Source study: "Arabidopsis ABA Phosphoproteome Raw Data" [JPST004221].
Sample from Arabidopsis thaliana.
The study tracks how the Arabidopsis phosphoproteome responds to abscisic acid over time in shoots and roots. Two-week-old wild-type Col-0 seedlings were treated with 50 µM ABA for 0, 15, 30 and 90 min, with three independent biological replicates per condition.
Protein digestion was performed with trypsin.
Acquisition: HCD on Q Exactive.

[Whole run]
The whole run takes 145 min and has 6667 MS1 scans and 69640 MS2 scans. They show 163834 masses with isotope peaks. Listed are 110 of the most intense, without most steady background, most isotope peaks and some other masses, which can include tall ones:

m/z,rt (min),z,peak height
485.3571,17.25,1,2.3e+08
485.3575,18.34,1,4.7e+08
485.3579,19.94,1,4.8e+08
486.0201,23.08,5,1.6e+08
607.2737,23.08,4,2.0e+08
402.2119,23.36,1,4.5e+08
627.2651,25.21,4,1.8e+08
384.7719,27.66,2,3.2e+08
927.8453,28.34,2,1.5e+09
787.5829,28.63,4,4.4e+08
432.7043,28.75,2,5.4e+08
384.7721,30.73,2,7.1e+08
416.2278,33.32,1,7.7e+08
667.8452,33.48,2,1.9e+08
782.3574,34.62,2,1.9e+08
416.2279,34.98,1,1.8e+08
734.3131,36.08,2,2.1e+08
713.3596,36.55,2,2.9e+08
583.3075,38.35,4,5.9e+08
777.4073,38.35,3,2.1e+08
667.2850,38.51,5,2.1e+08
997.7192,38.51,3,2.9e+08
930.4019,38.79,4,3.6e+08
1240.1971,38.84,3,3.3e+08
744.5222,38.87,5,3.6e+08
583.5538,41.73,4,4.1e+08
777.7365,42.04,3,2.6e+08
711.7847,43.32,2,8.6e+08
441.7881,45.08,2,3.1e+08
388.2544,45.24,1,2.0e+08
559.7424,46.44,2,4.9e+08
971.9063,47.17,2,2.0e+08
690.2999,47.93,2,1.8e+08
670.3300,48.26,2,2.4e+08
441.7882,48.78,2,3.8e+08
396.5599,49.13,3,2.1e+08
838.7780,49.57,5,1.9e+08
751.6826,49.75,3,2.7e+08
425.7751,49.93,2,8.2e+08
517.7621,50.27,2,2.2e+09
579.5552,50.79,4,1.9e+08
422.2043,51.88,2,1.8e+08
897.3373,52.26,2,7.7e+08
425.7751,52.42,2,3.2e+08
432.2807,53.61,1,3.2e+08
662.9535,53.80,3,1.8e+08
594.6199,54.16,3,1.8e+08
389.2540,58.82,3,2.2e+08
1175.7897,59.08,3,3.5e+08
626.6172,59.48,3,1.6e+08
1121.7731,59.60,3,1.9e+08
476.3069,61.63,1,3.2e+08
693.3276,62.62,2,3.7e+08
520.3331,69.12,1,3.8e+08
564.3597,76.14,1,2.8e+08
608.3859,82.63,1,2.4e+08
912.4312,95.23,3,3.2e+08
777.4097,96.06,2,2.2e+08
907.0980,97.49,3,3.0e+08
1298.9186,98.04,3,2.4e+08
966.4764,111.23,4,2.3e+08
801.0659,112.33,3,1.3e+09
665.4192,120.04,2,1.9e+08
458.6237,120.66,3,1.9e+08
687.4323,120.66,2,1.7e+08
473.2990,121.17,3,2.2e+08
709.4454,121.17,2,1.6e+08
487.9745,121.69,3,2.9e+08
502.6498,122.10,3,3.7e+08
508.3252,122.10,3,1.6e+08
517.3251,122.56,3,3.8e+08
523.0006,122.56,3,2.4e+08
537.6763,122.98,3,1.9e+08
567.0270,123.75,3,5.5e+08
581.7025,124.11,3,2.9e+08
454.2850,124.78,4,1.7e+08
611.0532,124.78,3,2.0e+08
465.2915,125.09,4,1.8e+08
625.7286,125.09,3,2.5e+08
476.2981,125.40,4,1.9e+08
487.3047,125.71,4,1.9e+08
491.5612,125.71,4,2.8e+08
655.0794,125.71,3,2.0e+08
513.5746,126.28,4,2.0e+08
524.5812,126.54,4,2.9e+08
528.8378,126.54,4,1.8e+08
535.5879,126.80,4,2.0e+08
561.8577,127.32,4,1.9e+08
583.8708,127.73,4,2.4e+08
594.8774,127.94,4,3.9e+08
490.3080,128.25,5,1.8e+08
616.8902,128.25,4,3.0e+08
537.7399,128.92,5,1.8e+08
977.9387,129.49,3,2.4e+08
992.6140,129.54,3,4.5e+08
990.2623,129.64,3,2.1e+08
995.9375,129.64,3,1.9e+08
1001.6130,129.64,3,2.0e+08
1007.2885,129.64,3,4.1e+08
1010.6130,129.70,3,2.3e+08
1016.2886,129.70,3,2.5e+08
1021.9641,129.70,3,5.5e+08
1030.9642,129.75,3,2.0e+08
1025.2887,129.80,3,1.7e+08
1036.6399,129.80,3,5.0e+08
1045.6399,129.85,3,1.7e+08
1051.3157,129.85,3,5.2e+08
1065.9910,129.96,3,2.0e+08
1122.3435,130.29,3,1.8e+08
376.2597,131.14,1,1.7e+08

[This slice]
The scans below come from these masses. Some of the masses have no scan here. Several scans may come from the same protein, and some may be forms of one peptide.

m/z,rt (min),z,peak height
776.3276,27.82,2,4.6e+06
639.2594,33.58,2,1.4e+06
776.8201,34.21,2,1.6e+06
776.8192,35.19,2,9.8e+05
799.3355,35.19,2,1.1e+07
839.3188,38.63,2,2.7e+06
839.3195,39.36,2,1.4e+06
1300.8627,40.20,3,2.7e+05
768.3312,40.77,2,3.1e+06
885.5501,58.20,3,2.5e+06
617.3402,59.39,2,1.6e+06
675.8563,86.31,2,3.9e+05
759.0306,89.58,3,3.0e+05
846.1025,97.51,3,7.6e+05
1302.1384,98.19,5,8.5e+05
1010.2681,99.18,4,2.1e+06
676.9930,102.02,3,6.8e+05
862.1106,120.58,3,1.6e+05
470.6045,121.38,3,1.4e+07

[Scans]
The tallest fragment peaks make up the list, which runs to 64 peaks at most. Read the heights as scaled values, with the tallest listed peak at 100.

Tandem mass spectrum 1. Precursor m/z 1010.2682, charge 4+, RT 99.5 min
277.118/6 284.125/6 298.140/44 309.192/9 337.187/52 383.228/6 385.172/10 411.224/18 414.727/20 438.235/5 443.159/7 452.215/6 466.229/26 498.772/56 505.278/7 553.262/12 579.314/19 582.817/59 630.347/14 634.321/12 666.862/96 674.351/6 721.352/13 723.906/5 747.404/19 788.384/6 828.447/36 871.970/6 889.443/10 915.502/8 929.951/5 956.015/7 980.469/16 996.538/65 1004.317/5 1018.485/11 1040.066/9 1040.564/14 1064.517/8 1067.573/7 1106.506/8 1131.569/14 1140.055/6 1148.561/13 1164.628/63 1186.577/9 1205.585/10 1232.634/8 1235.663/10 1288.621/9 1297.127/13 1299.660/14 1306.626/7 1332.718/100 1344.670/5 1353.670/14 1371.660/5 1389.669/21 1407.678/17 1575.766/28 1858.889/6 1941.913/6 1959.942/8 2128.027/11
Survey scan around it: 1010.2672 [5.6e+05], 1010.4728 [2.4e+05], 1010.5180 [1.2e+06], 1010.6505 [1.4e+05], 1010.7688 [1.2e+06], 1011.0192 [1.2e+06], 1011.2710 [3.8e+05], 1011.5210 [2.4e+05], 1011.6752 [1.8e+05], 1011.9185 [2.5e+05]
Peak assignments:
* 630.35 = y6
* 828.45 = y8
* 414.73 = y8 2+
* 996.54 = y10
* 498.77 = y10 2+
* 1067.57 = y11
* 1164.63 = y12
* 582.82 = y12 2+
* 1235.66 = y13
* 1332.72 = y14
* 666.86 = y14 2+
* 871.97 = y18 2+
* 956.02 = y20 2+
* 1040.07 = y22 2+
* 1106.51 = b10
* 1205.59 = b11
* 1306.63 = b12
* 1407.68 = b13
* 1575.77 = b15
* 788.38 = b15 2+
* 1858.89 = b18
* 929.95 = b18 2+
* 1959.94 = b19
* 980.47 = b19 2+
* 2128.03 = b21
* 1064.52 = b21 2+
* 1148.56 = b23 2+
* 1297.13 = b26 2+
* 1353.67 = b27 2+
* 1288.62 = b12-H2O
* 1389.67 = b13-H2O
* 1941.91 = b19-H2O
* 1140.06 = b23-NH3 2+
* 1344.67 = b27-H2O 2+
* 284.13 = internal PAD
* 298.14 = internal PAE
* 337.19 = internal PAPA
* 385.17 = internal ESPA
* 411.22 = internal PAEI
* 452.22 = internal PAPAD
* 466.23 = internal PAPAE
* 505.28 = internal PAPAPA
* 553.26 = internal PAPADT
* 579.31 = internal PAPAEI
* 1040.56 = y22 2+ isotope
Peptide candidates:
  IALES(+79.97)ESPAKVTTPAPADTPAPAPAEIPAPAPAPTPADVTK: strong, 90%

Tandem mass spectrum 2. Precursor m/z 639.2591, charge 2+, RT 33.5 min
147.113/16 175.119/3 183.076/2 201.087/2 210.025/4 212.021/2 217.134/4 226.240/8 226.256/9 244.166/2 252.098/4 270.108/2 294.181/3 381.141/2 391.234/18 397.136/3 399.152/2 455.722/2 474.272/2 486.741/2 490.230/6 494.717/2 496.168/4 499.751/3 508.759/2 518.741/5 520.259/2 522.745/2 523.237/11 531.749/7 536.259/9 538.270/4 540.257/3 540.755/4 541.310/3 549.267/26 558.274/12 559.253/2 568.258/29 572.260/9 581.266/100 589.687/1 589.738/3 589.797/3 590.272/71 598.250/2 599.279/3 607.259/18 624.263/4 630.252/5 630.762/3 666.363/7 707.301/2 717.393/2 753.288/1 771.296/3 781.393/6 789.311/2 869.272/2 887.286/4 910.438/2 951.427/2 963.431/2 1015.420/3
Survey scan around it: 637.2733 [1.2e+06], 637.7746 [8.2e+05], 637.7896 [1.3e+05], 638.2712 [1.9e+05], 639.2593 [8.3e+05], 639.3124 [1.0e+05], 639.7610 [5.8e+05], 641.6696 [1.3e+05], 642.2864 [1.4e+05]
Peak assignments:
* 147.11 = y1
* 294.18 = y2
* 391.23 = y3
* 538.27 = y4
* 666.36 = y5
* 781.39 = y6
* 910.44 = y7
* 455.72 = y7 2+
* 589.74 = y9 2+
* 201.09 = b2
* 887.29 = b7
* 474.27 = y4-CH4SO
* 520.26 = y4-H2O
* 717.39 = y6-CH4SO
* 490.23 = y8-H3PO4 2+
* 540.76 = y9-H3PO4 2+
* 183.08 = b2-H2O
* 270.11 = b3-H3PO4
* 399.15 = b4-H3PO4
* 789.31 = b7-H3PO4
* 869.27 = b7-H2O
* 590.27 = prec-H3PO4 2+
* 607.26 = prec-CH4SO 2+
* 630.25 = prec-H2O 2+
Peptide candidates:
  (+42.01)-GTS(+79.97)EDKM(+15.99)PFK: very strong, 98%
Source protein: G-box-binding factor 1 (GBF1, P42774)

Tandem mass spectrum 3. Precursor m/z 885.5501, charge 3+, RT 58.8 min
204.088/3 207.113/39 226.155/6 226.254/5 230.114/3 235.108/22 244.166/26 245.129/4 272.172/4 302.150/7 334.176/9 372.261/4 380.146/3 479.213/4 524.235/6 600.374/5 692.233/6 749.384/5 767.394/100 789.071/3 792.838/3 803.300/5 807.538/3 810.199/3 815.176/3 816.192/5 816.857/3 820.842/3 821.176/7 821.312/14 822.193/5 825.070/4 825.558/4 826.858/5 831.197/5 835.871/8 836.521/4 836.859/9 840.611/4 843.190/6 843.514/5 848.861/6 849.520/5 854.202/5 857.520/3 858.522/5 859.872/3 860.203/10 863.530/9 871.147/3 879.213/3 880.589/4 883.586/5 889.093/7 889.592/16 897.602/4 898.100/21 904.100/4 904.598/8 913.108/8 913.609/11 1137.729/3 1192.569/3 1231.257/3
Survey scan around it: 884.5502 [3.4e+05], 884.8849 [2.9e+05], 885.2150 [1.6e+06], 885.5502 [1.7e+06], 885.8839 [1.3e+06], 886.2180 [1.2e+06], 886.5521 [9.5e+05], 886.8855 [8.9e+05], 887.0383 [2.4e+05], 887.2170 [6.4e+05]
Peak assignments: -
Peptide candidates: unknown

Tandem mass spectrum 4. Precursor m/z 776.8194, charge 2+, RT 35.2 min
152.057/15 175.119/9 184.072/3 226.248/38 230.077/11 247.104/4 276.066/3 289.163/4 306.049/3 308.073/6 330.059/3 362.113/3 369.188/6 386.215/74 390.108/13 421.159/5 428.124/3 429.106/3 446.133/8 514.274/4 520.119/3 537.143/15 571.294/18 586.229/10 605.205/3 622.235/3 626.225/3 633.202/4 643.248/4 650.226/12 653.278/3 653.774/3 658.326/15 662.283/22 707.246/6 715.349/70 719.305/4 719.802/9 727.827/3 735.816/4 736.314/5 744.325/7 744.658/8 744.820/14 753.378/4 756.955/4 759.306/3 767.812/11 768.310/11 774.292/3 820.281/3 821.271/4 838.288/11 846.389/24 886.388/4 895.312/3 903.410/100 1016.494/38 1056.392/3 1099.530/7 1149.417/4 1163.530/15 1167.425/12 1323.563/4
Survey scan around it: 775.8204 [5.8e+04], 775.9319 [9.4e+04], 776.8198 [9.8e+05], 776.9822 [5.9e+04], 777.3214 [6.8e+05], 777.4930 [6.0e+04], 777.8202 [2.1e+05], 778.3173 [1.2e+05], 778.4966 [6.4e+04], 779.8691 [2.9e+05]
Peak assignments:
* 175.12 = y1
* 289.16 = y2
* 386.22 = y3
* 514.27 = y4
* 571.29 = y5
* 658.33 = y6
* 715.35 = y7
* 846.39 = y8
* 903.41 = y9
* 1016.49 = y10
* 1163.53 = y11
* 1323.56 = y12
* 662.28 = y12 2+
* 719.31 = y13 2+
* 230.08 = b2
* 390.11 = b3
* 537.14 = b4
* 650.23 = b5
* 707.25 = b6
* 838.29 = b7
* 895.31 = b8
* 1167.43 = b11
* 369.19 = y3-NH3
* 886.39 = y9-NH3
* 1099.53 = y11-CH4SO
* 653.28 = y12-H2O 2+
* 653.77 = y12-NH3 2+
* 520.12 = b4-NH3
* 586.23 = b5-CH4SO
* 633.20 = b5-NH3
* 643.25 = b6-CH4SO
* 774.29 = b7-CH4SO
* 820.28 = b7-H2O
* 1149.42 = b11-H2O
* 362.11 = a3
* 622.24 = a5
* 744.82 = prec-CH4SO 2+
* 767.81 = prec-H2O 2+
* 768.31 = prec-NH3 2+
* 308.07 = internal C(+57.02)M(+15.99)
* 421.16 = internal C(+57.02)M(+15.99)L
Peptide candidates:
  N(+0.98)NC(+57.02)M(+15.99)LGMGSGQPNR: weak, 55%
  NN(+0.98)C(+57.02)M(+15.99)LGMGSGQPNR: weak, 45%
Source protein: hypothetical protein (AT9943_LOCUS8524, A0A7G2EHA6)

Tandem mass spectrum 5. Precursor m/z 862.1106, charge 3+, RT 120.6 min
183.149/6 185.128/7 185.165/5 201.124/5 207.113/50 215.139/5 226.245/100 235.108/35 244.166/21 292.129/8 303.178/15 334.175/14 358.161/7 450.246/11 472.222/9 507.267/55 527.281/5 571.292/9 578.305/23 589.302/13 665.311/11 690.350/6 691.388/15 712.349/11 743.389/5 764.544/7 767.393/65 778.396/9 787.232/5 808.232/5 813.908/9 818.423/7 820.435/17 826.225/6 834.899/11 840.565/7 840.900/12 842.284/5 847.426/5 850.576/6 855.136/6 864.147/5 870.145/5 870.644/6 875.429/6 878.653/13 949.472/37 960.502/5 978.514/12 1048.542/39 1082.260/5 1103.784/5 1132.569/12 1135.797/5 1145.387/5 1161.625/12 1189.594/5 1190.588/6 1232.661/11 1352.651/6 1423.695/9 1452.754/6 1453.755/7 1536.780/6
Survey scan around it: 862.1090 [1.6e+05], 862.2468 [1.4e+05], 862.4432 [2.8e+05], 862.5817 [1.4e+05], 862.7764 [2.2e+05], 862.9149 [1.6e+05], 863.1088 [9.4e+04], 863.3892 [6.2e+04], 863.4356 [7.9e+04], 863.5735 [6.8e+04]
Peak assignments:
* 303.18 = y3
* 450.25 = y4
* 507.27 = y5
* 578.31 = y6
* 691.39 = y7
* 820.44 = y8
* 949.47 = y9
* 1048.54 = y10
* 1161.63 = y11
* 1232.66 = y12
* 1452.75 = y14
* 589.30 = b6
* 690.35 = b7
* 875.43 = b10
* 1132.57 = b13
* 1189.59 = b14
* 1352.65 = b15
* 1423.70 = b16
* 1536.78 = b17
* 472.22 = b5-H2O
* 571.29 = b6-H2O
* 292.13 = internal GYA
* 334.18 = internal IGY
* 358.16 = internal VEE
* 1190.59 = b14 isotope
* 1453.76 = y14 isotope
Peptide candidates:
  GM(+15.99)TALVTGGASGIGYAIVEELAGFGAR: very strong, 99%
Source protein: Tropinone reductase homolog At2g29340 (At2g29340, F4IKM1)

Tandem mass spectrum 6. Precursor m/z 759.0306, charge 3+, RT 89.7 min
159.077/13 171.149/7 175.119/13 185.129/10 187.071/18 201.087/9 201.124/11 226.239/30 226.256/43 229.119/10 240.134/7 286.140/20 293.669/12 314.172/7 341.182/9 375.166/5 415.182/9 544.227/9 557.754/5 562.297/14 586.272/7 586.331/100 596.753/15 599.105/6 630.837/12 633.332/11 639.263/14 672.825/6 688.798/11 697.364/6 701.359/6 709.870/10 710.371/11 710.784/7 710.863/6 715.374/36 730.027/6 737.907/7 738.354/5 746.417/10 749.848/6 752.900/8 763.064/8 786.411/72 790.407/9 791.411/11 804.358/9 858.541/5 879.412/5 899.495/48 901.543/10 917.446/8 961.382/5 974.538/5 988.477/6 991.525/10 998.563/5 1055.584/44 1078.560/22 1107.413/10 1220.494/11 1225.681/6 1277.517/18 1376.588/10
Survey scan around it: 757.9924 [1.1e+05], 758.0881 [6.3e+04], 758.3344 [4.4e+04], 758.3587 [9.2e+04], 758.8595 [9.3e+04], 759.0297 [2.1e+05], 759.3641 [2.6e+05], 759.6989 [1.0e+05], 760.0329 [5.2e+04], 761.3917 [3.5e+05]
Peak assignments:
* 175.12 = y1
* 586.33 = y6
* 293.67 = y6 2+
* 715.37 = y7
* 786.41 = y8
* 899.50 = y9
* 998.56 = y10
* 1055.58 = y11
* 1225.68 = y13
* 187.07 = b2
* 286.14 = b3
* 415.18 = b4
* 544.23 = b5
* 1107.41 = b10
* 1220.49 = b11
* 1277.52 = b12
* 1376.59 = b13
* 697.36 = y7-H2O
* 159.08 = a2
* 185.13 = internal IA
* 201.09 = internal EA
* 201.12 = internal SI
* 229.12 = internal VE
* 314.17 = internal IAE
Peptide candidates:
  DAVEEAC(+57.02)QM(+15.99)GIGVIAEPGGSIR: very strong, 99%
Source protein: hypothetical protein (AT9943_LOCUS8524, A0A7G2EHA6)

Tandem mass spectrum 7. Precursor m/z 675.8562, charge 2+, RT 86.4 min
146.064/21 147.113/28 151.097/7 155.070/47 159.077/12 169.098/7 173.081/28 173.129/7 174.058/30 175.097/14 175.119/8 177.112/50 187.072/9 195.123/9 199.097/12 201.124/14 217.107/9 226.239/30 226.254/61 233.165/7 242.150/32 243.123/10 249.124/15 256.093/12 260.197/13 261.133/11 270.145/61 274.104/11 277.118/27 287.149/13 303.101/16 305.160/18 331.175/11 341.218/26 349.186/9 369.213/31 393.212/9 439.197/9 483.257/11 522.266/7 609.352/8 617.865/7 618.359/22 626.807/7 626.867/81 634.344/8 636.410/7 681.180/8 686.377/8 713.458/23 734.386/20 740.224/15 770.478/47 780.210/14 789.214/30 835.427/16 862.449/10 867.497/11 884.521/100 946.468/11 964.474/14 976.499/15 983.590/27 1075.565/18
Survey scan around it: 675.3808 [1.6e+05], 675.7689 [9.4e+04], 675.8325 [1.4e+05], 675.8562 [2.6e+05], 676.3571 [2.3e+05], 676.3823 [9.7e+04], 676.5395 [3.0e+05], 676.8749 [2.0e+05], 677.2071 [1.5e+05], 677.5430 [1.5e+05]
Peak assignments:
* 147.11 = y1
* 260.20 = y2
* 713.46 = y7
* 770.48 = y8
* 884.52 = y9
* 983.59 = y10
* 867.50 = y9-NH3
* 270.15 = b3-H3PO4
* 369.21 = b4-H3PO4
* 483.26 = b5-H3PO4
* 626.87 = prec-H3PO4 2+
Peptide candidates:
  SS(+79.97)LVNGPTAALLK: weak, 55%
  S(+79.97)SLVNGPTAALLK: weak, 45%
Source protein: Leucine-rich repeat protein contains similarity to elicitor-inducible receptor EIR (Q9LUQ2)

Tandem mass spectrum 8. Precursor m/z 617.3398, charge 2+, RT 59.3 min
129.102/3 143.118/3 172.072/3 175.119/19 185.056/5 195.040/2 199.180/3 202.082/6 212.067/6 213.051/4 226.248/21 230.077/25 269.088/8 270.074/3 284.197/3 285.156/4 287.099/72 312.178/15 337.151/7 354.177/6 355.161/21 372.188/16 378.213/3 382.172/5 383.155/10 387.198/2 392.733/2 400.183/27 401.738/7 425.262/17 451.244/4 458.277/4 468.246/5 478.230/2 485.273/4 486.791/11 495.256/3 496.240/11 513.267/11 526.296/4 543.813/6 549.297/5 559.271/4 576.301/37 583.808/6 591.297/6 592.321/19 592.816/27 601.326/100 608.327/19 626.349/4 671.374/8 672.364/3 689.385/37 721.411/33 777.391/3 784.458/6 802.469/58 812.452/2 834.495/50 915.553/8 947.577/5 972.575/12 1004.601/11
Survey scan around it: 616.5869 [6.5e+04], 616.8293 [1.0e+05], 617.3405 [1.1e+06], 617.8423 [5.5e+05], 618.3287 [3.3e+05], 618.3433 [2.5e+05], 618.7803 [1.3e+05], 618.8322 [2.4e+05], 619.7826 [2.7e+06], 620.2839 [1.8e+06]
Peak assignments: -
Peptide candidates: no confident match

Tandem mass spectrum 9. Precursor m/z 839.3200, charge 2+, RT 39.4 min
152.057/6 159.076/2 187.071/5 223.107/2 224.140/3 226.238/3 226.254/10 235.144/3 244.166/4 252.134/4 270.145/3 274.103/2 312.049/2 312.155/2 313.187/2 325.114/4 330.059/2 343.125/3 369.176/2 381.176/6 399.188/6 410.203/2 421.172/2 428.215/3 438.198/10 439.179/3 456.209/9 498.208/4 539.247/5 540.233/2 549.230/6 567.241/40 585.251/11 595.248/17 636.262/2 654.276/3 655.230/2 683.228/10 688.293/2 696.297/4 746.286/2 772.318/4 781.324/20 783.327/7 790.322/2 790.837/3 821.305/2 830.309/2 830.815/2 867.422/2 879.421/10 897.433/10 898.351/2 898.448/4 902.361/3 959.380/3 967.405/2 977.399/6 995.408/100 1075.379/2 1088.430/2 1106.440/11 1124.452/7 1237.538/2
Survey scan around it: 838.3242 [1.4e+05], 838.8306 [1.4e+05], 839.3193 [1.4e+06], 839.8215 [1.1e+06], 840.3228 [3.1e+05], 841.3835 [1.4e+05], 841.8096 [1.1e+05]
Peak assignments:
* 244.17 = y2
* 595.25 = y5
* 696.30 = y6
* 783.33 = y7
* 898.35 = y8
* 995.41 = y9
* 498.21 = y9 2+
* 1124.45 = y10
* 1237.54 = y11
* 746.29 = y13 2+
* 187.07 = b2
* 274.10 = b3
* 683.23 = b6
* 313.19 = y3-H3PO4
* 897.43 = y9-H3PO4
* 977.40 = y9-H2O
* 1106.44 = y10-H2O
* 343.13 = b4-H3PO4
* 456.21 = b5-H3PO4
* 585.25 = b6-H3PO4
* 159.08 = a2
* 655.23 = a6
* 790.32 = prec-H3PO4 2+
* 830.31 = prec-H2O 2+
* 830.82 = prec-H2O 2+ isotope
Peptide candidates:
  GESS(+79.97)LEPDSTPSS(+79.97)PK: strong, 85%
  GESS(+79.97)LEPDSTPS(+79.97)SPK: very weak, 10%
  GES(+79.97)SLEPDSTPSS(+79.97)PK: very weak, 5%
Source protein: Lysine-specific demethylase JMJ14 (JMJ14, Q8GUI6)

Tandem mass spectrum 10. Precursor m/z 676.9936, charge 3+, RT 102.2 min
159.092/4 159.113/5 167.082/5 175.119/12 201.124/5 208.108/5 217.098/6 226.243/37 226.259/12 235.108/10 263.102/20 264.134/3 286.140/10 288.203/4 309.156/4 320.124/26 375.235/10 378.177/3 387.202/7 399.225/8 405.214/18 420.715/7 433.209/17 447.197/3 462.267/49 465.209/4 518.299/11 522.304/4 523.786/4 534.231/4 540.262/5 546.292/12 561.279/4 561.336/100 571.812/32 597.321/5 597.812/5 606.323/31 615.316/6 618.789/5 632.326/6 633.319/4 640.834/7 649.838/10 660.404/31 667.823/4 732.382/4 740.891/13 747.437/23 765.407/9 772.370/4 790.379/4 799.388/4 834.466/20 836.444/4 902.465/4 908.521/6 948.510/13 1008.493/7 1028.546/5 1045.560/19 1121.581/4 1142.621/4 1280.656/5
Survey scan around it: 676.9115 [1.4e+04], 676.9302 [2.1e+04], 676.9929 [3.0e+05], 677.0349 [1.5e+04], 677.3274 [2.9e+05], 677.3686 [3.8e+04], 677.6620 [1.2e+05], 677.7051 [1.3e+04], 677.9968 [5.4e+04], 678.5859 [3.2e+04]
Peak assignments:
* 175.12 = y1
* 288.20 = y2
* 375.24 = y3
* 462.27 = y4
* 561.34 = y5
* 660.40 = y6
* 747.44 = y7
* 834.47 = y8
* 948.51 = y9
* 1045.56 = y10
* 1142.62 = y11
* 571.81 = y11 2+
* 263.10 = b2
* 320.12 = b3
* 433.21 = b4
* 546.29 = b5
* 633.32 = b6
* 1028.55 = y10-NH3
* 606.32 = y12-H3PO4 2+
* 649.84 = y13-H3PO4 2+
* 790.38 = y15-NH3 2+
* 615.32 = b6-H2O
* 235.11 = a2
* 405.21 = a4
* 518.30 = a5
* 201.12 = internal LS
* 286.14 = internal DGL
* 309.16 = internal PPN
* 399.23 = internal DGLL
Peptide candidates:
  FDGLLSSS(+79.97)PPNSSVVSSLR: very strong, 98%
Source protein: Uridine/cytidine kinase UKL1, chloroplastic (UKL1, Q9FKS0)

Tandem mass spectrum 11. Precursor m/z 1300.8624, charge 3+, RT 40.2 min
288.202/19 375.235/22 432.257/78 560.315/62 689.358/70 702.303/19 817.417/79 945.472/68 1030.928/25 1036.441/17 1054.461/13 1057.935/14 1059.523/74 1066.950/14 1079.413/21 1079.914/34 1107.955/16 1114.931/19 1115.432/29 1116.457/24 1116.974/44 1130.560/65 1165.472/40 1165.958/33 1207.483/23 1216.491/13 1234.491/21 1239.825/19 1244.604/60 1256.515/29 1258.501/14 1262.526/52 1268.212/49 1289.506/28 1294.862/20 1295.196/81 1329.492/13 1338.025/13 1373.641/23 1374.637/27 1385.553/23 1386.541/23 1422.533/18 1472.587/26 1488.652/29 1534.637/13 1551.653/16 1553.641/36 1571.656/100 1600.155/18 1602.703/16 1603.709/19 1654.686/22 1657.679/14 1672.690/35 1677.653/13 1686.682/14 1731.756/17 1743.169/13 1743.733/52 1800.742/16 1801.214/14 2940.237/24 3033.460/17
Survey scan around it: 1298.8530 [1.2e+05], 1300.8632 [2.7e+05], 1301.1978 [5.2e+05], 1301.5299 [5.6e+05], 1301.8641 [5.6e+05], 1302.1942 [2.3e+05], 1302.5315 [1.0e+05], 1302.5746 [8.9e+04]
Peak assignments:
* 288.20 = y2
* 375.24 = y3
* 432.26 = y4
* 560.32 = y5
* 689.36 = y6
* 817.42 = y7
* 945.47 = y8
* 1059.52 = y9
* 1130.56 = y10
* 1244.60 = y11
* 1373.64 = y12
* 1488.65 = y13
* 1602.70 = y14
* 1731.76 = y15
* 1079.41 = y19 2+
* 1114.93 = y20 2+
* 1165.47 = y21 2+
* 1258.50 = y23 2+
* 1600.16 = y30 2+
* 1657.68 = y31 2+
* 1743.17 = y33 2+
* 702.30 = b8
* 1054.46 = b12
* 1256.52 = b14
* 1385.55 = b15
* 1472.59 = b16
* 1571.66 = b17
* 1672.69 = b18
* 1743.73 = b19
* 1800.74 = b20
* 1116.46 = y21-H3PO4 2+
* 1036.44 = b12-H2O
* 1553.64 = b17-H2O
* 1654.69 = b18-H2O
* 1268.21 = prec-H3PO4 3+
* 1294.86 = prec-H2O 3+
* 1295.20 = prec-NH3 3+
* 1079.91 = y19 2+ isotope
* 1115.43 = y20 2+ isotope
* 1374.64 = y12 isotope
* 1603.71 = y14 isotope
Peptide candidates:
  ALSGSGNDGASHSDESVTAGS(+79.97)SDENDENANQQEQGSIR: weak, 50%
  ALSGSGNDGASHSDESVTAGSS(+79.97)DENDENANQQEQGSIR: weak, 45%
Source protein: G-box-binding factor 1 (GBF1, P42774)

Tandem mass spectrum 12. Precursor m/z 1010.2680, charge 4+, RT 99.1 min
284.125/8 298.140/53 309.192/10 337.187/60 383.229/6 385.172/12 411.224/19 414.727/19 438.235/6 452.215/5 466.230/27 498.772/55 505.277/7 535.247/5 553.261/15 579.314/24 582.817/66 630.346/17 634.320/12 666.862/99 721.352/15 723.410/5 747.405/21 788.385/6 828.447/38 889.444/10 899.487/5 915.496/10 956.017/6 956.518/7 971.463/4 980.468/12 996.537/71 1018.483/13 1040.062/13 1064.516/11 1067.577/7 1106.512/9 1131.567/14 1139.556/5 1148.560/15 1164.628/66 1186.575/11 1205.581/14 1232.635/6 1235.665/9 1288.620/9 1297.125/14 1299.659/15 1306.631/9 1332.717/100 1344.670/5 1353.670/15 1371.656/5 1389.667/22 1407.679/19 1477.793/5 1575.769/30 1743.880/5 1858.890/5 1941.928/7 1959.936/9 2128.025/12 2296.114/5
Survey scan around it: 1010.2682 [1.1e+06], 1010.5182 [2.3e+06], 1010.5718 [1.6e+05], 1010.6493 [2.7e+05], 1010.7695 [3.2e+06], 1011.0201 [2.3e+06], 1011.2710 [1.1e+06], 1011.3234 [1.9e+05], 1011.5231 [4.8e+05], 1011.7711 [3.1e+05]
Same precursor as scan 1 and at about the same time. The peaks in common include scan 1's y11, y12, y12 2+, y13, y14, y14 2+, y20 2+ and y22 2+.
Peak assignments:
* 630.35 = y6
* 828.45 = y8
* 414.73 = y8 2+
* 899.49 = y9
* 996.54 = y10
* 498.77 = y10 2+
* 1067.58 = y11
* 1164.63 = y12
* 582.82 = y12 2+
* 1235.67 = y13
* 1332.72 = y14
* 666.86 = y14 2+
* 723.41 = y15 2+
* 956.02 = y20 2+
* 1040.06 = y22 2+
* 1106.51 = b10
* 1205.58 = b11
* 1306.63 = b12
* 1407.68 = b13
* 1575.77 = b15
* 788.39 = b15 2+
* 1858.89 = b18
* 1959.94 = b19
* 980.47 = b19 2+
* 2128.03 = b21
* 1064.52 = b21 2+
* 2296.11 = b23
* 1148.56 = b23 2+
* 1297.13 = b26 2+
* 1353.67 = b27 2+
* 1288.62 = b12-H2O
* 1389.67 = b13-H2O
* 1477.79 = b15-H3PO4
* 1941.93 = b19-H2O
* 971.46 = b19-H2O 2+
* 1139.56 = b23-H2O 2+
* 1344.67 = b27-H2O 2+
* 284.13 = internal PAD
* 298.14 = internal PAE
* 337.19 = internal PAPA
* 385.17 = internal ESPA
* 411.22 = internal PAEI
* 452.22 = internal PAPAD
* 466.23 = internal PAPAE
* 505.28 = internal PAPAPA
* 553.26 = internal PAPADT
* 579.31 = internal PAPAEI
* 956.52 = y20 2+ isotope
Peptide candidates:
  IALES(+79.97)ESPAKVTTPAPADTPAPAPAEIPAPAPAPTPADVTK: strong, 90%

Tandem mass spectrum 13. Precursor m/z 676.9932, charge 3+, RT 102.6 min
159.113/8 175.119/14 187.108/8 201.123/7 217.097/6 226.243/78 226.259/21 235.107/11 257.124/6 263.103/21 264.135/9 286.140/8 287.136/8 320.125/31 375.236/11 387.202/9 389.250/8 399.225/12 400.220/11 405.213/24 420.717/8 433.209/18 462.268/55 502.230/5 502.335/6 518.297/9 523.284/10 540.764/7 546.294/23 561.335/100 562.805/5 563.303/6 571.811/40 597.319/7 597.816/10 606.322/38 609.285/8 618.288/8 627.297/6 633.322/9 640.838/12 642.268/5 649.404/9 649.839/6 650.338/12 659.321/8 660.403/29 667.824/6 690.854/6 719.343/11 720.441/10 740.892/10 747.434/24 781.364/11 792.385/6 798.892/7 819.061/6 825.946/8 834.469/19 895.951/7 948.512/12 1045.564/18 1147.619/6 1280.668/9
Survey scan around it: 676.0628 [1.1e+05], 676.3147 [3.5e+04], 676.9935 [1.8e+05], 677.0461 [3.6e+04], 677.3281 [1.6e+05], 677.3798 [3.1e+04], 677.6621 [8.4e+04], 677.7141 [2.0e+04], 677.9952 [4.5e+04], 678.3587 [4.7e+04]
The same precursor as scan 10 and at about the same time. Shared peaks include that scan's y4, y5, y6, y7, y8, y9, y10 and y11 2+.
Peak assignments:
* 175.12 = y1
* 375.24 = y3
* 462.27 = y4
* 561.34 = y5
* 660.40 = y6
* 747.43 = y7
* 834.47 = y8
* 948.51 = y9
* 1045.56 = y10
* 523.28 = y10 2+
* 571.81 = y11 2+
* 798.89 = y15 2+
* 263.10 = b2
* 320.13 = b3
* 433.21 = b4
* 546.29 = b5
* 633.32 = b6
* 562.81 = y11-H2O 2+
* 563.30 = y11-NH3 2+
* 606.32 = y12-H3PO4 2+
* 649.84 = y13-H3PO4 2+
* 235.11 = a2
* 405.21 = a4
* 518.30 = a5
* 159.11 = internal SV-CO
* 187.11 = internal SV
* 201.12 = internal LS
* 286.14 = internal DGL
* 399.23 = internal DGLL
Peptide candidates:
  FDGLLSSS(+79.97)PPNSSVVSSLR: strong, 95%
Source protein: Uridine/cytidine kinase UKL1, chloroplastic (UKL1, Q9FKS0)

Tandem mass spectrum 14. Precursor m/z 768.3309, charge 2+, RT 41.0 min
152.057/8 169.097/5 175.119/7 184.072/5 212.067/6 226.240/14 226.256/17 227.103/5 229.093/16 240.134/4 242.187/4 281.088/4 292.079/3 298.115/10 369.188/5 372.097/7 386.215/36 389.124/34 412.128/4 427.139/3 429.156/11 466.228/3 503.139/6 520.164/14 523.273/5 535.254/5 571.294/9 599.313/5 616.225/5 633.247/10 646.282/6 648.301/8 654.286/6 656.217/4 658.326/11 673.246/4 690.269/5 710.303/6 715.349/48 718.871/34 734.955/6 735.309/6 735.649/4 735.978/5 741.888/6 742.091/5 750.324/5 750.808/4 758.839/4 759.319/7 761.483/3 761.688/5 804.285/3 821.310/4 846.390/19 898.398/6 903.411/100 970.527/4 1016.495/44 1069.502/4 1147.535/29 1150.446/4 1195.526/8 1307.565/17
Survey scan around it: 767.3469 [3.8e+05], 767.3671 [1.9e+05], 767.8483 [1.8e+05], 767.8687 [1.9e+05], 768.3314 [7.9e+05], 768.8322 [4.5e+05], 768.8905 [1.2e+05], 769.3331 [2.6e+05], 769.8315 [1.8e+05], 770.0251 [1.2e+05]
Peak assignments:
* 175.12 = y1
* 386.22 = y3
* 571.29 = y5
* 658.33 = y6
* 715.35 = y7
* 846.39 = y8
* 903.41 = y9
* 1016.50 = y10
* 1147.54 = y11
* 1307.57 = y12
* 654.29 = y12 2+
* 229.09 = b2
* 389.12 = b3
* 520.16 = b4
* 633.25 = b5
* 690.27 = b6
* 821.31 = b7
* 1150.45 = b11
* 369.19 = y3-NH3
* 212.07 = b2-NH3
* 372.10 = b3-NH3
* 503.14 = b4-NH3
* 616.23 = b5-NH3
* 673.25 = b6-NH3
* 804.29 = b7-NH3
* 759.32 = prec-H2O 2+
* 292.08 = internal C(+57.02)M
Peptide candidates:
  NNC(+57.02)MLGMGSGQPNR: very strong, 99%
Source protein: hypothetical protein (AT9943_LOCUS8524, A0A7G2EHA6)

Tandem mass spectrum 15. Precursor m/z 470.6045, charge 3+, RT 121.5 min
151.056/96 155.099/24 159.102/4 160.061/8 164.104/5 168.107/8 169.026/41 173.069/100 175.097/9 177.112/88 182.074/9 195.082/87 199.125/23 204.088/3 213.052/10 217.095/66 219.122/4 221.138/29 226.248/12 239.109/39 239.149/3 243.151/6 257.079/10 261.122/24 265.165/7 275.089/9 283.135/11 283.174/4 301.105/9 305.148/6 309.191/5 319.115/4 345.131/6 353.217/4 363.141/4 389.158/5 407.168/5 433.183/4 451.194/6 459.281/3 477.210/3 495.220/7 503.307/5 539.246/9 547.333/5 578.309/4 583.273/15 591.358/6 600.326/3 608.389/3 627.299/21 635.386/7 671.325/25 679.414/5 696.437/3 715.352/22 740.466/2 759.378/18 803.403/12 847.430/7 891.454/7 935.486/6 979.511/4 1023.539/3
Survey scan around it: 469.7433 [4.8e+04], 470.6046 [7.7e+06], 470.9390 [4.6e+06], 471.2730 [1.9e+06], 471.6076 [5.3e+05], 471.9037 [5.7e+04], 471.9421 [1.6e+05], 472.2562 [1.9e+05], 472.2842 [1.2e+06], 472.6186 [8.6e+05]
Peak assignments: -
Peptide candidates: no confident match

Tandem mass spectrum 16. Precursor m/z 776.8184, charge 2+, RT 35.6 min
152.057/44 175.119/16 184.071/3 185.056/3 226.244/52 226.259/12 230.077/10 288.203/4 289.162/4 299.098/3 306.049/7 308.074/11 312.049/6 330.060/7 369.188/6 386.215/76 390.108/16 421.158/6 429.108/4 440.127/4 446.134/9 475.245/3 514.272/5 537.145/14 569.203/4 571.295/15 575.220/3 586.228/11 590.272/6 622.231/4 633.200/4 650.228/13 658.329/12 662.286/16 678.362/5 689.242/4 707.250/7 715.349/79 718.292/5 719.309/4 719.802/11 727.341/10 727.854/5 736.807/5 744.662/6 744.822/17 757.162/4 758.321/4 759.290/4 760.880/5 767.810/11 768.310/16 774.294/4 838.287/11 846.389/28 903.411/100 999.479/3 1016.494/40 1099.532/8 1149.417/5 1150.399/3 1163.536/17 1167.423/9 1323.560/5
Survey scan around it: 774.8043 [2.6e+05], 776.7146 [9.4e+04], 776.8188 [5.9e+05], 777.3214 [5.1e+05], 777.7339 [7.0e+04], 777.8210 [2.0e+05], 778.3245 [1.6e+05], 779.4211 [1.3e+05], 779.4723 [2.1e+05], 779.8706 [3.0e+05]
Against scan 14, the neutral mass is about 16.97 Da heavier. The peaks in common include that scan's y1, y3, y5, y6, y7, y8, y9 and y10. Moved by the same mass: that scan's b4 to 537.15, b5 to 650.23, b6 to 707.25, b7 to 838.29, b11 to 1167.42.
Peak assignments:
* 175.12 = y1
* 289.16 = y2
* 386.22 = y3
* 514.27 = y4
* 571.30 = y5
* 658.33 = y6
* 715.35 = y7
* 846.39 = y8
* 903.41 = y9
* 1016.49 = y10
* 1163.54 = y11
* 1323.56 = y12
* 662.29 = y12 2+
* 719.31 = y13 2+
* 230.08 = b2
* 390.11 = b3
* 537.15 = b4
* 650.23 = b5
* 707.25 = b6
* 838.29 = b7
* 1167.42 = b11
* 369.19 = y3-NH3
* 1099.53 = y11-CH4SO
* 586.23 = b5-CH4SO
* 633.20 = b5-NH3
* 689.24 = b6-H2O
* 774.29 = b7-CH4SO
* 1149.42 = b11-H2O
* 1150.40 = b11-NH3
* 622.23 = a5
* 744.82 = prec-CH4SO 2+
* 767.81 = prec-H2O 2+
* 768.31 = prec-NH3 2+
* 308.07 = internal C(+57.02)M(+15.99)
* 421.16 = internal C(+57.02)M(+15.99)L
Peptide candidates:
  N(+0.98)NC(+57.02)M(+15.99)LGMGSGQPNR: moderate, 65%
  NN(+0.98)C(+57.02)M(+15.99)LGMGSGQPNR: very weak, 30%
Source protein: hypothetical protein (AT9943_LOCUS8524, A0A7G2EHA6)

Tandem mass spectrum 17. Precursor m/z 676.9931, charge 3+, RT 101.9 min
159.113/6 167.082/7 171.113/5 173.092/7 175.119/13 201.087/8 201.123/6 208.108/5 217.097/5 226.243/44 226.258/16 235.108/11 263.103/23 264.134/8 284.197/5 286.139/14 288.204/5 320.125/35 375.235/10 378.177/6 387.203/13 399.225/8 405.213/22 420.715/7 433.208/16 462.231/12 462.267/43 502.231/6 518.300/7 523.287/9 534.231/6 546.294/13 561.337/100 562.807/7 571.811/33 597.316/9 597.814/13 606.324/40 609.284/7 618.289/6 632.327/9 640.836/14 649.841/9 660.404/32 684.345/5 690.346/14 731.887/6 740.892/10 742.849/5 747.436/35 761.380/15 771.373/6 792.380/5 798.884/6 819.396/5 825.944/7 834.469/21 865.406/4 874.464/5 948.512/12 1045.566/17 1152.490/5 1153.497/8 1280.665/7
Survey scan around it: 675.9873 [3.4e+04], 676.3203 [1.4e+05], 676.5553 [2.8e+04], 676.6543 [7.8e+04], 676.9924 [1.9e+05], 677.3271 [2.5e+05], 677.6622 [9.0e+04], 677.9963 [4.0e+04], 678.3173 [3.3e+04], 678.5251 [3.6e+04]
Same precursor as scan 13. Shared peaks include scan 13's y6, y7, y8, y9, y10, y10 2+, y11 2+ and y15 2+.
Peak assignments:
* 175.12 = y1
* 288.20 = y2
* 375.24 = y3
* 462.27 = y4
* 561.34 = y5
* 660.40 = y6
* 747.44 = y7
* 834.47 = y8
* 948.51 = y9
* 1045.57 = y10
* 523.29 = y10 2+
* 571.81 = y11 2+
* 798.88 = y15 2+
* 263.10 = b2
* 320.13 = b3
* 433.21 = b4
* 546.29 = b5
* 562.81 = y11-H2O 2+
* 606.32 = y12-H3PO4 2+
* 649.84 = y13-H3PO4 2+
* 235.11 = a2
* 405.21 = a4
* 518.30 = a5
* 171.11 = internal GL
* 201.12 = internal LS
* 284.20 = internal GLL
* 286.14 = internal DGL
* 399.23 = internal DGLL
Peptide candidates:
  FDGLLSSS(+79.97)PPNSSVVSSLR: strong, 95%
Source protein: Uridine/cytidine kinase UKL1, chloroplastic (UKL1, Q9FKS0)

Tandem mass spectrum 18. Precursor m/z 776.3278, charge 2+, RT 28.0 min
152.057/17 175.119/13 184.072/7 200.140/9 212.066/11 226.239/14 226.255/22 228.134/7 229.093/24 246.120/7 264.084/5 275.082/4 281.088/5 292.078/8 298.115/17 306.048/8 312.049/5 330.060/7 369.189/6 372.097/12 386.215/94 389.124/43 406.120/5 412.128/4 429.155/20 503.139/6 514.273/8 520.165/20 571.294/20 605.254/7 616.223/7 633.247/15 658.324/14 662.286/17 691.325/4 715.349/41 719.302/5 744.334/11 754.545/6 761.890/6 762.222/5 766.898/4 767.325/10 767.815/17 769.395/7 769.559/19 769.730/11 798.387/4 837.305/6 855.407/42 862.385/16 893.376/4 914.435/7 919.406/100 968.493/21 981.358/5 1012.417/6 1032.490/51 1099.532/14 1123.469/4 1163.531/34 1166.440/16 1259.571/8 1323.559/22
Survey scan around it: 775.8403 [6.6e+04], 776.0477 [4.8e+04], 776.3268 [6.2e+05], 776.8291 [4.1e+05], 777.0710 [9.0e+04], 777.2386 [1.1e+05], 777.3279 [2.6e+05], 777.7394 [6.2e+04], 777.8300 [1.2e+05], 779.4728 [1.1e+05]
Relative to scan 14, the neutral mass is about 15.99 Da heavier. Recurring here: that scan's b3, b4, b5, y1, y3, y5, y6 and y7. Shifted by that mass: scan 14's b7 to 837.31, b11 to 1166.44, y8 to 862.39, y9 to 919.41, y10 to 1032.49.
Peak assignments:
* 175.12 = y1
* 386.22 = y3
* 514.27 = y4
* 571.29 = y5
* 658.32 = y6
* 715.35 = y7
* 862.39 = y8
* 919.41 = y9
* 1032.49 = y10
* 1163.53 = y11
* 1323.56 = y12
* 662.29 = y12 2+
* 719.30 = y13 2+
* 229.09 = b2
* 389.12 = b3
* 520.17 = b4
* 633.25 = b5
* 837.31 = b7
* 981.36 = b9
* 1166.44 = b11
* 369.19 = y3-NH3
* 798.39 = y8-CH4SO
* 855.41 = y9-CH4SO
* 968.49 = y10-CH4SO
* 1099.53 = y11-CH4SO
* 212.07 = b2-NH3
* 372.10 = b3-NH3
* 503.14 = b4-NH3
* 616.22 = b5-NH3
* 605.25 = a5
* 767.33 = prec-H2O 2+
* 767.82 = prec-NH3 2+
* 264.08 = internal C(+57.02)M-CO
* 275.08 = internal NC(+57.02)
* 292.08 = internal C(+57.02)M
* 406.12 = internal NC(+57.02)M
Peptide candidates:
  NNC(+57.02)MLGM(+15.99)GSGQPNR: very strong, 99%
Source protein: hypothetical protein (AT9943_LOCUS8524, A0A7G2EHA6)

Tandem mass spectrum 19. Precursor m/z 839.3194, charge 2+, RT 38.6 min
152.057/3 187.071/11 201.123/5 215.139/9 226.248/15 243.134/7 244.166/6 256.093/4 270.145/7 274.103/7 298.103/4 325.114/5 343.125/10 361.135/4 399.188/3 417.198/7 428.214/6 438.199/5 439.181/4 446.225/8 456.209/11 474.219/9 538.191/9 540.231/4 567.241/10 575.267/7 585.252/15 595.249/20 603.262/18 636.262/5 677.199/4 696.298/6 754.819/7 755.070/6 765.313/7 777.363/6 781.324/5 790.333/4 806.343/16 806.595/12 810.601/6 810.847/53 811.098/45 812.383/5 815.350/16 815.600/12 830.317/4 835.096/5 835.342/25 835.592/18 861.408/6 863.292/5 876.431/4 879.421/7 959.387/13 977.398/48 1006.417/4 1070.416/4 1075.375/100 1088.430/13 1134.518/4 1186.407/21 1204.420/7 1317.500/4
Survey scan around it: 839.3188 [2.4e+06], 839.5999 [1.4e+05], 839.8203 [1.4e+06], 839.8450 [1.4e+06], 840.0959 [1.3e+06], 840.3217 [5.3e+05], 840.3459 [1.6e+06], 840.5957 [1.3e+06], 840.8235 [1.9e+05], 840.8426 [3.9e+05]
The same precursor as scan 9. A modification may sit on another residue here, which would move the fragments between the two sites. Shared peaks include that scan's b2, b3, y2, y5 and y6.
Peak assignments:
* 244.17 = y2
* 595.25 = y5
* 696.30 = y6
* 863.29 = y7
* 1075.38 = y9
* 538.19 = y9 2+
* 1204.42 = y10
* 1317.50 = y11
* 187.07 = b2
* 274.10 = b3
* 361.14 = b4
* 474.22 = b5
* 603.26 = b6
* 765.31 = y7-H3PO4
* 977.40 = y9-H3PO4
* 1186.41 = y10-H2O
* 256.09 = b3-H2O
* 343.13 = b4-H2O
* 456.21 = b5-H2O
* 585.25 = b6-H2O
* 446.23 = a5
* 575.27 = a6
* 790.33 = prec-H3PO4 2+
* 830.32 = prec-H2O 2+
* 201.12 = internal SL
* 215.14 = internal LE-CO
* 243.13 = internal LE
* 417.20 = internal ESSL
Peptide candidates:
  GESSLEPDS(+79.97)TPS(+79.97)SPK: weak, 60%
  GESSLEPDS(+79.97)TPSS(+79.97)PK: very weak, 20%
  GESSLEPDST(+79.97)PS(+79.97)SPK: very weak, 10%
Source protein: Lysine-specific demethylase JMJ14 (JMJ14, Q8GUI6)

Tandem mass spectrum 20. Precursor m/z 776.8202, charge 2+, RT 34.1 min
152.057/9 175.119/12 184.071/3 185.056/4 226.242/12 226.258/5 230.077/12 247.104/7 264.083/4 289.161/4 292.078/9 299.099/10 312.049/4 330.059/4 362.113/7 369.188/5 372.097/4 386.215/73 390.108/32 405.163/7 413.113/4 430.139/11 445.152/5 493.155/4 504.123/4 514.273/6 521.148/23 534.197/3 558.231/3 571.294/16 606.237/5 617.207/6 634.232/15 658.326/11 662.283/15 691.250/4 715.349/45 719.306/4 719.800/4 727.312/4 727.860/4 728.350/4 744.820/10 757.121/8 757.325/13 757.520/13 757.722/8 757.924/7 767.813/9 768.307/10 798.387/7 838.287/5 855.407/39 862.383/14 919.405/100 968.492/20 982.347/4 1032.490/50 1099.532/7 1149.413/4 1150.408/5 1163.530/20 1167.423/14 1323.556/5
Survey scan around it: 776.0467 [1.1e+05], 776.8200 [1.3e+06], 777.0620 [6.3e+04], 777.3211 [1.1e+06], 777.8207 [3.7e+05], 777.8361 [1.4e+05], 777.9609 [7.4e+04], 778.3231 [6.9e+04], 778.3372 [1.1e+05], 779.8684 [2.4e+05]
Relative to scan 18, this peptide measures about 0.98 Da heavier. Recurring here: scan 18's y6, y7, y8, y9, y10, y11, y12 and y12 2+. Moved by the same mass: that scan's b2 to 230.08, b3 to 390.11, b4 to 521.15, b5 to 634.23, b7 to 838.29.
Peak assignments:
* 175.12 = y1
* 289.16 = y2
* 386.22 = y3
* 514.27 = y4
* 571.29 = y5
* 658.33 = y6
* 715.35 = y7
* 862.38 = y8
* 919.41 = y9
* 1032.49 = y10
* 1163.53 = y11
* 1323.56 = y12
* 662.28 = y12 2+
* 719.80 = y13 2+
* 230.08 = b2
* 390.11 = b3
* 521.15 = b4
* 634.23 = b5
* 691.25 = b6
* 838.29 = b7
* 982.35 = b9
* 1167.42 = b11
* 369.19 = y3-NH3
* 798.39 = y8-CH4SO
* 855.41 = y9-CH4SO
* 968.49 = y10-CH4SO
* 1099.53 = y11-CH4SO
* 372.10 = b3-H2O
* 504.12 = b4-NH3
* 617.21 = b5-NH3
* 1149.41 = b11-H2O
* 362.11 = a3
* 493.16 = a4
* 606.24 = a5
* 744.82 = prec-CH4SO 2+
* 767.81 = prec-H2O 2+
* 768.31 = prec-NH3 2+
* 264.08 = internal C(+57.02)M-CO
* 292.08 = internal C(+57.02)M
* 405.16 = internal C(+57.02)ML
* 1150.41 = b11-H2O isotope
Peptide candidates:
  NN(+0.98)C(+57.02)MLGM(+15.99)GSGQPNR: weak, 55%
  N(+0.98)NC(+57.02)MLGM(+15.99)GSGQPNR: weak, 45%
Source protein: hypothetical protein (AT9943_LOCUS8524, A0A7G2EHA6)

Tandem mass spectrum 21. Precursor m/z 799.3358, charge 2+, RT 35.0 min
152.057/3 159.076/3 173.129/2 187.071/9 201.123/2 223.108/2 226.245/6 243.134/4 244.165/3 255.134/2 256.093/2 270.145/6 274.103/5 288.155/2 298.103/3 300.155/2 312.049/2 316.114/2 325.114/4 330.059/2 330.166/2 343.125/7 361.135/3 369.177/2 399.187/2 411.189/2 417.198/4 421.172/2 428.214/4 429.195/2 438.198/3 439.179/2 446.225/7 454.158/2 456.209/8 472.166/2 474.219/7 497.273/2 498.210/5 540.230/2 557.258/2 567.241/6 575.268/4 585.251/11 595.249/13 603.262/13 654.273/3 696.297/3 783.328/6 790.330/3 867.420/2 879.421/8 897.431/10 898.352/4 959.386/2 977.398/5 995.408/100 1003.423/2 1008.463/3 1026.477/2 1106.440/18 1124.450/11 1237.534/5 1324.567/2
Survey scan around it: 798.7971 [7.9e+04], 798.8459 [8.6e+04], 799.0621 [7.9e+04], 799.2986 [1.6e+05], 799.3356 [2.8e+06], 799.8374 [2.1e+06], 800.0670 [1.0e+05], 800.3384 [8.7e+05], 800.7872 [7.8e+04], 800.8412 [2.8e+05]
Against scan 9, this peptide measures about 79.97 Da lighter. Recurring here: that scan's y5, y6, y7, y8, y9, y9 2+, y10 and y11. Shifted by that mass: that scan's b6 to 603.26.
Peak assignments:
* 244.17 = y2
* 595.25 = y5
* 696.30 = y6
* 783.33 = y7
* 898.35 = y8
* 995.41 = y9
* 498.21 = y9 2+
* 1124.45 = y10
* 1237.53 = y11
* 1324.57 = y12
* 187.07 = b2
* 274.10 = b3
* 361.14 = b4
* 474.22 = b5
* 603.26 = b6
* 1003.42 = b10
* 497.27 = y5-H3PO4
* 897.43 = y9-H3PO4
* 977.40 = y9-H2O
* 1026.48 = y10-H3PO4
* 1106.44 = y10-H2O
* 654.27 = y12-NH3 2+
* 256.09 = b3-H2O
* 343.13 = b4-H2O
* 456.21 = b5-H2O
* 585.25 = b6-H2O
* 159.08 = a2
* 446.23 = a5
* 575.27 = a6
* 790.33 = prec-H2O 2+
* 173.13 = internal SL-CO
* 201.12 = internal SL
* 243.13 = internal LE
* 270.15 = internal SSL-H2O
* 288.16 = internal SSL
* 330.17 = internal SLE
* 417.20 = internal ESSL
Peptide candidates:
  GESSLEPDSTPSS(+79.97)PK: very strong, 98%
Source protein: Lysine-specific demethylase JMJ14 (JMJ14, Q8GUI6)

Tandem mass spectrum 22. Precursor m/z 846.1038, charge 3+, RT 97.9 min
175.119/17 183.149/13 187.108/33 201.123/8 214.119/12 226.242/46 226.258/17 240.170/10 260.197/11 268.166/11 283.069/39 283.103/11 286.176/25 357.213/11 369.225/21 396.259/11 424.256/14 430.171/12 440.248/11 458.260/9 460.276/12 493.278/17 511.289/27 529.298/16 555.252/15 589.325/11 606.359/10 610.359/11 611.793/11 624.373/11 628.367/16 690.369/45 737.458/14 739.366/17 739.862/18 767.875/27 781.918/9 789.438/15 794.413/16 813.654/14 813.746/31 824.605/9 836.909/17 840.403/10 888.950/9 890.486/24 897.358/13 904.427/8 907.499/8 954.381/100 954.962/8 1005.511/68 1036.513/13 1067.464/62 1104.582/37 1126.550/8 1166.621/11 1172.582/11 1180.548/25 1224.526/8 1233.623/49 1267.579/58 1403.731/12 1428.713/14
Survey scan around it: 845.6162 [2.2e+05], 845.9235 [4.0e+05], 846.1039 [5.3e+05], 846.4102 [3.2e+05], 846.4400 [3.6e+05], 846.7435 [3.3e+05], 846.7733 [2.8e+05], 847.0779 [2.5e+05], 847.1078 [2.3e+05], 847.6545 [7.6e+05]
Peak assignments:
* 260.20 = y2
* 460.28 = y4
* 589.33 = y5
* 690.37 = y6
* 789.44 = y7
* 890.49 = y8
* 1005.51 = y9
* 1104.58 = y10
* 1233.62 = y11
* 1403.73 = y13
* 954.96 = y18 2+
* 187.11 = b2
* 286.18 = b3
* 357.21 = b4
* 458.26 = b5
* 529.30 = b6
* 628.37 = b7
* 268.17 = b3-H2O
* 440.25 = b5-H2O
* 511.29 = b6-H2O
* 610.36 = b7-H2O
* 1172.58 = b13-H2O
Peptide candidates:
  SVVATAVTTDTSGIEVDTVTEAELK: very strong, 99%
Source protein: Plastidial pyruvate kinase 1, chloroplastic (PKP1, Q9LIK0)

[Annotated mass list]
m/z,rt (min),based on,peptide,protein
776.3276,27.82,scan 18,NNC(+57.02)MLGM(+15.99)GSGQPNR,hypothetical protein (A0A7G2EHA6)
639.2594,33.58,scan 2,(+42.01)-GTS(+79.97)EDKM(+15.99)PFK,GBF1
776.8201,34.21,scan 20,NN(+0.98)C(+57.02)MLGM(+15.99)GSGQPNR (site uncertain),hypothetical protein (A0A7G2EHA6)
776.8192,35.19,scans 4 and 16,N(+0.98)NC(+57.02)M(+15.99)LGMGSGQPNR (site uncertain),hypothetical protein (A0A7G2EHA6)
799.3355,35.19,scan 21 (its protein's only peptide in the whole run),GESSLEPDSTPSS(+79.97)PK,JMJ14 (rests on one peptide)
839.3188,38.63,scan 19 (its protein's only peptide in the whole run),GESSLEPDS(+79.97)TPS(+79.97)SPK (site uncertain),JMJ14 (rests on one peptide)
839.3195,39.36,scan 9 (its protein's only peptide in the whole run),GESS(+79.97)LEPDSTPSS(+79.97)PK (site uncertain),JMJ14 (rests on one peptide)
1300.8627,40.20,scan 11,ALSGSGNDGASHSDESVTAGS(+79.97)SDENDENANQQEQGSIR (site uncertain),GBF1
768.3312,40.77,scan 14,NNC(+57.02)MLGMGSGQPNR,hypothetical protein (A0A7G2EHA6)
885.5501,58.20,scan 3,not assigned,-
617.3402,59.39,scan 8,not assigned,-
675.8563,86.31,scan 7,SS(+79.97)LVNGPTAALLK (site uncertain),Leucine-rich repeat protein contains similarity to elicitor-inducible receptor EIR (Q9LUQ2)
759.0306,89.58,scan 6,DAVEEAC(+57.02)QM(+15.99)GIGVIAEPGGSIR,hypothetical protein (A0A7G2EHA6)
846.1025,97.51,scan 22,SVVATAVTTDTSGIEVDTVTEAELK,PKP1
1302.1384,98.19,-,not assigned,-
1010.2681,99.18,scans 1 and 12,IALES(+79.97)ESPAKVTTPAPADTPAPAPAEIPAPAPAPTPADVTK,-
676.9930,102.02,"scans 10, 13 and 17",FDGLLSSS(+79.97)PPNSSVVSSLR,UKL1
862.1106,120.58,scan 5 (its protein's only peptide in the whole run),GM(+15.99)TALVTGGASGIGYAIVEELAGFGAR,At2g29340 (rests on one peptide)
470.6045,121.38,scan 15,"likely an ethoxylated polymer, in a series 44.026 Da apart in neutral mass",-

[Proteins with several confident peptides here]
- Scans 2 and 11: 2 peptides of G-box-binding factor 1 (GBF1, P42774). These scans cover residues 2-11 and 130-167 of its 315 residues.
- Scans 4, 6, 14, 16, 18 and 20: 2 peptides of hypothetical protein (AT9943_LOCUS8524, A0A7G2EHA6). These scans cover residues 505-518 and 543-564 of its 1212 residues.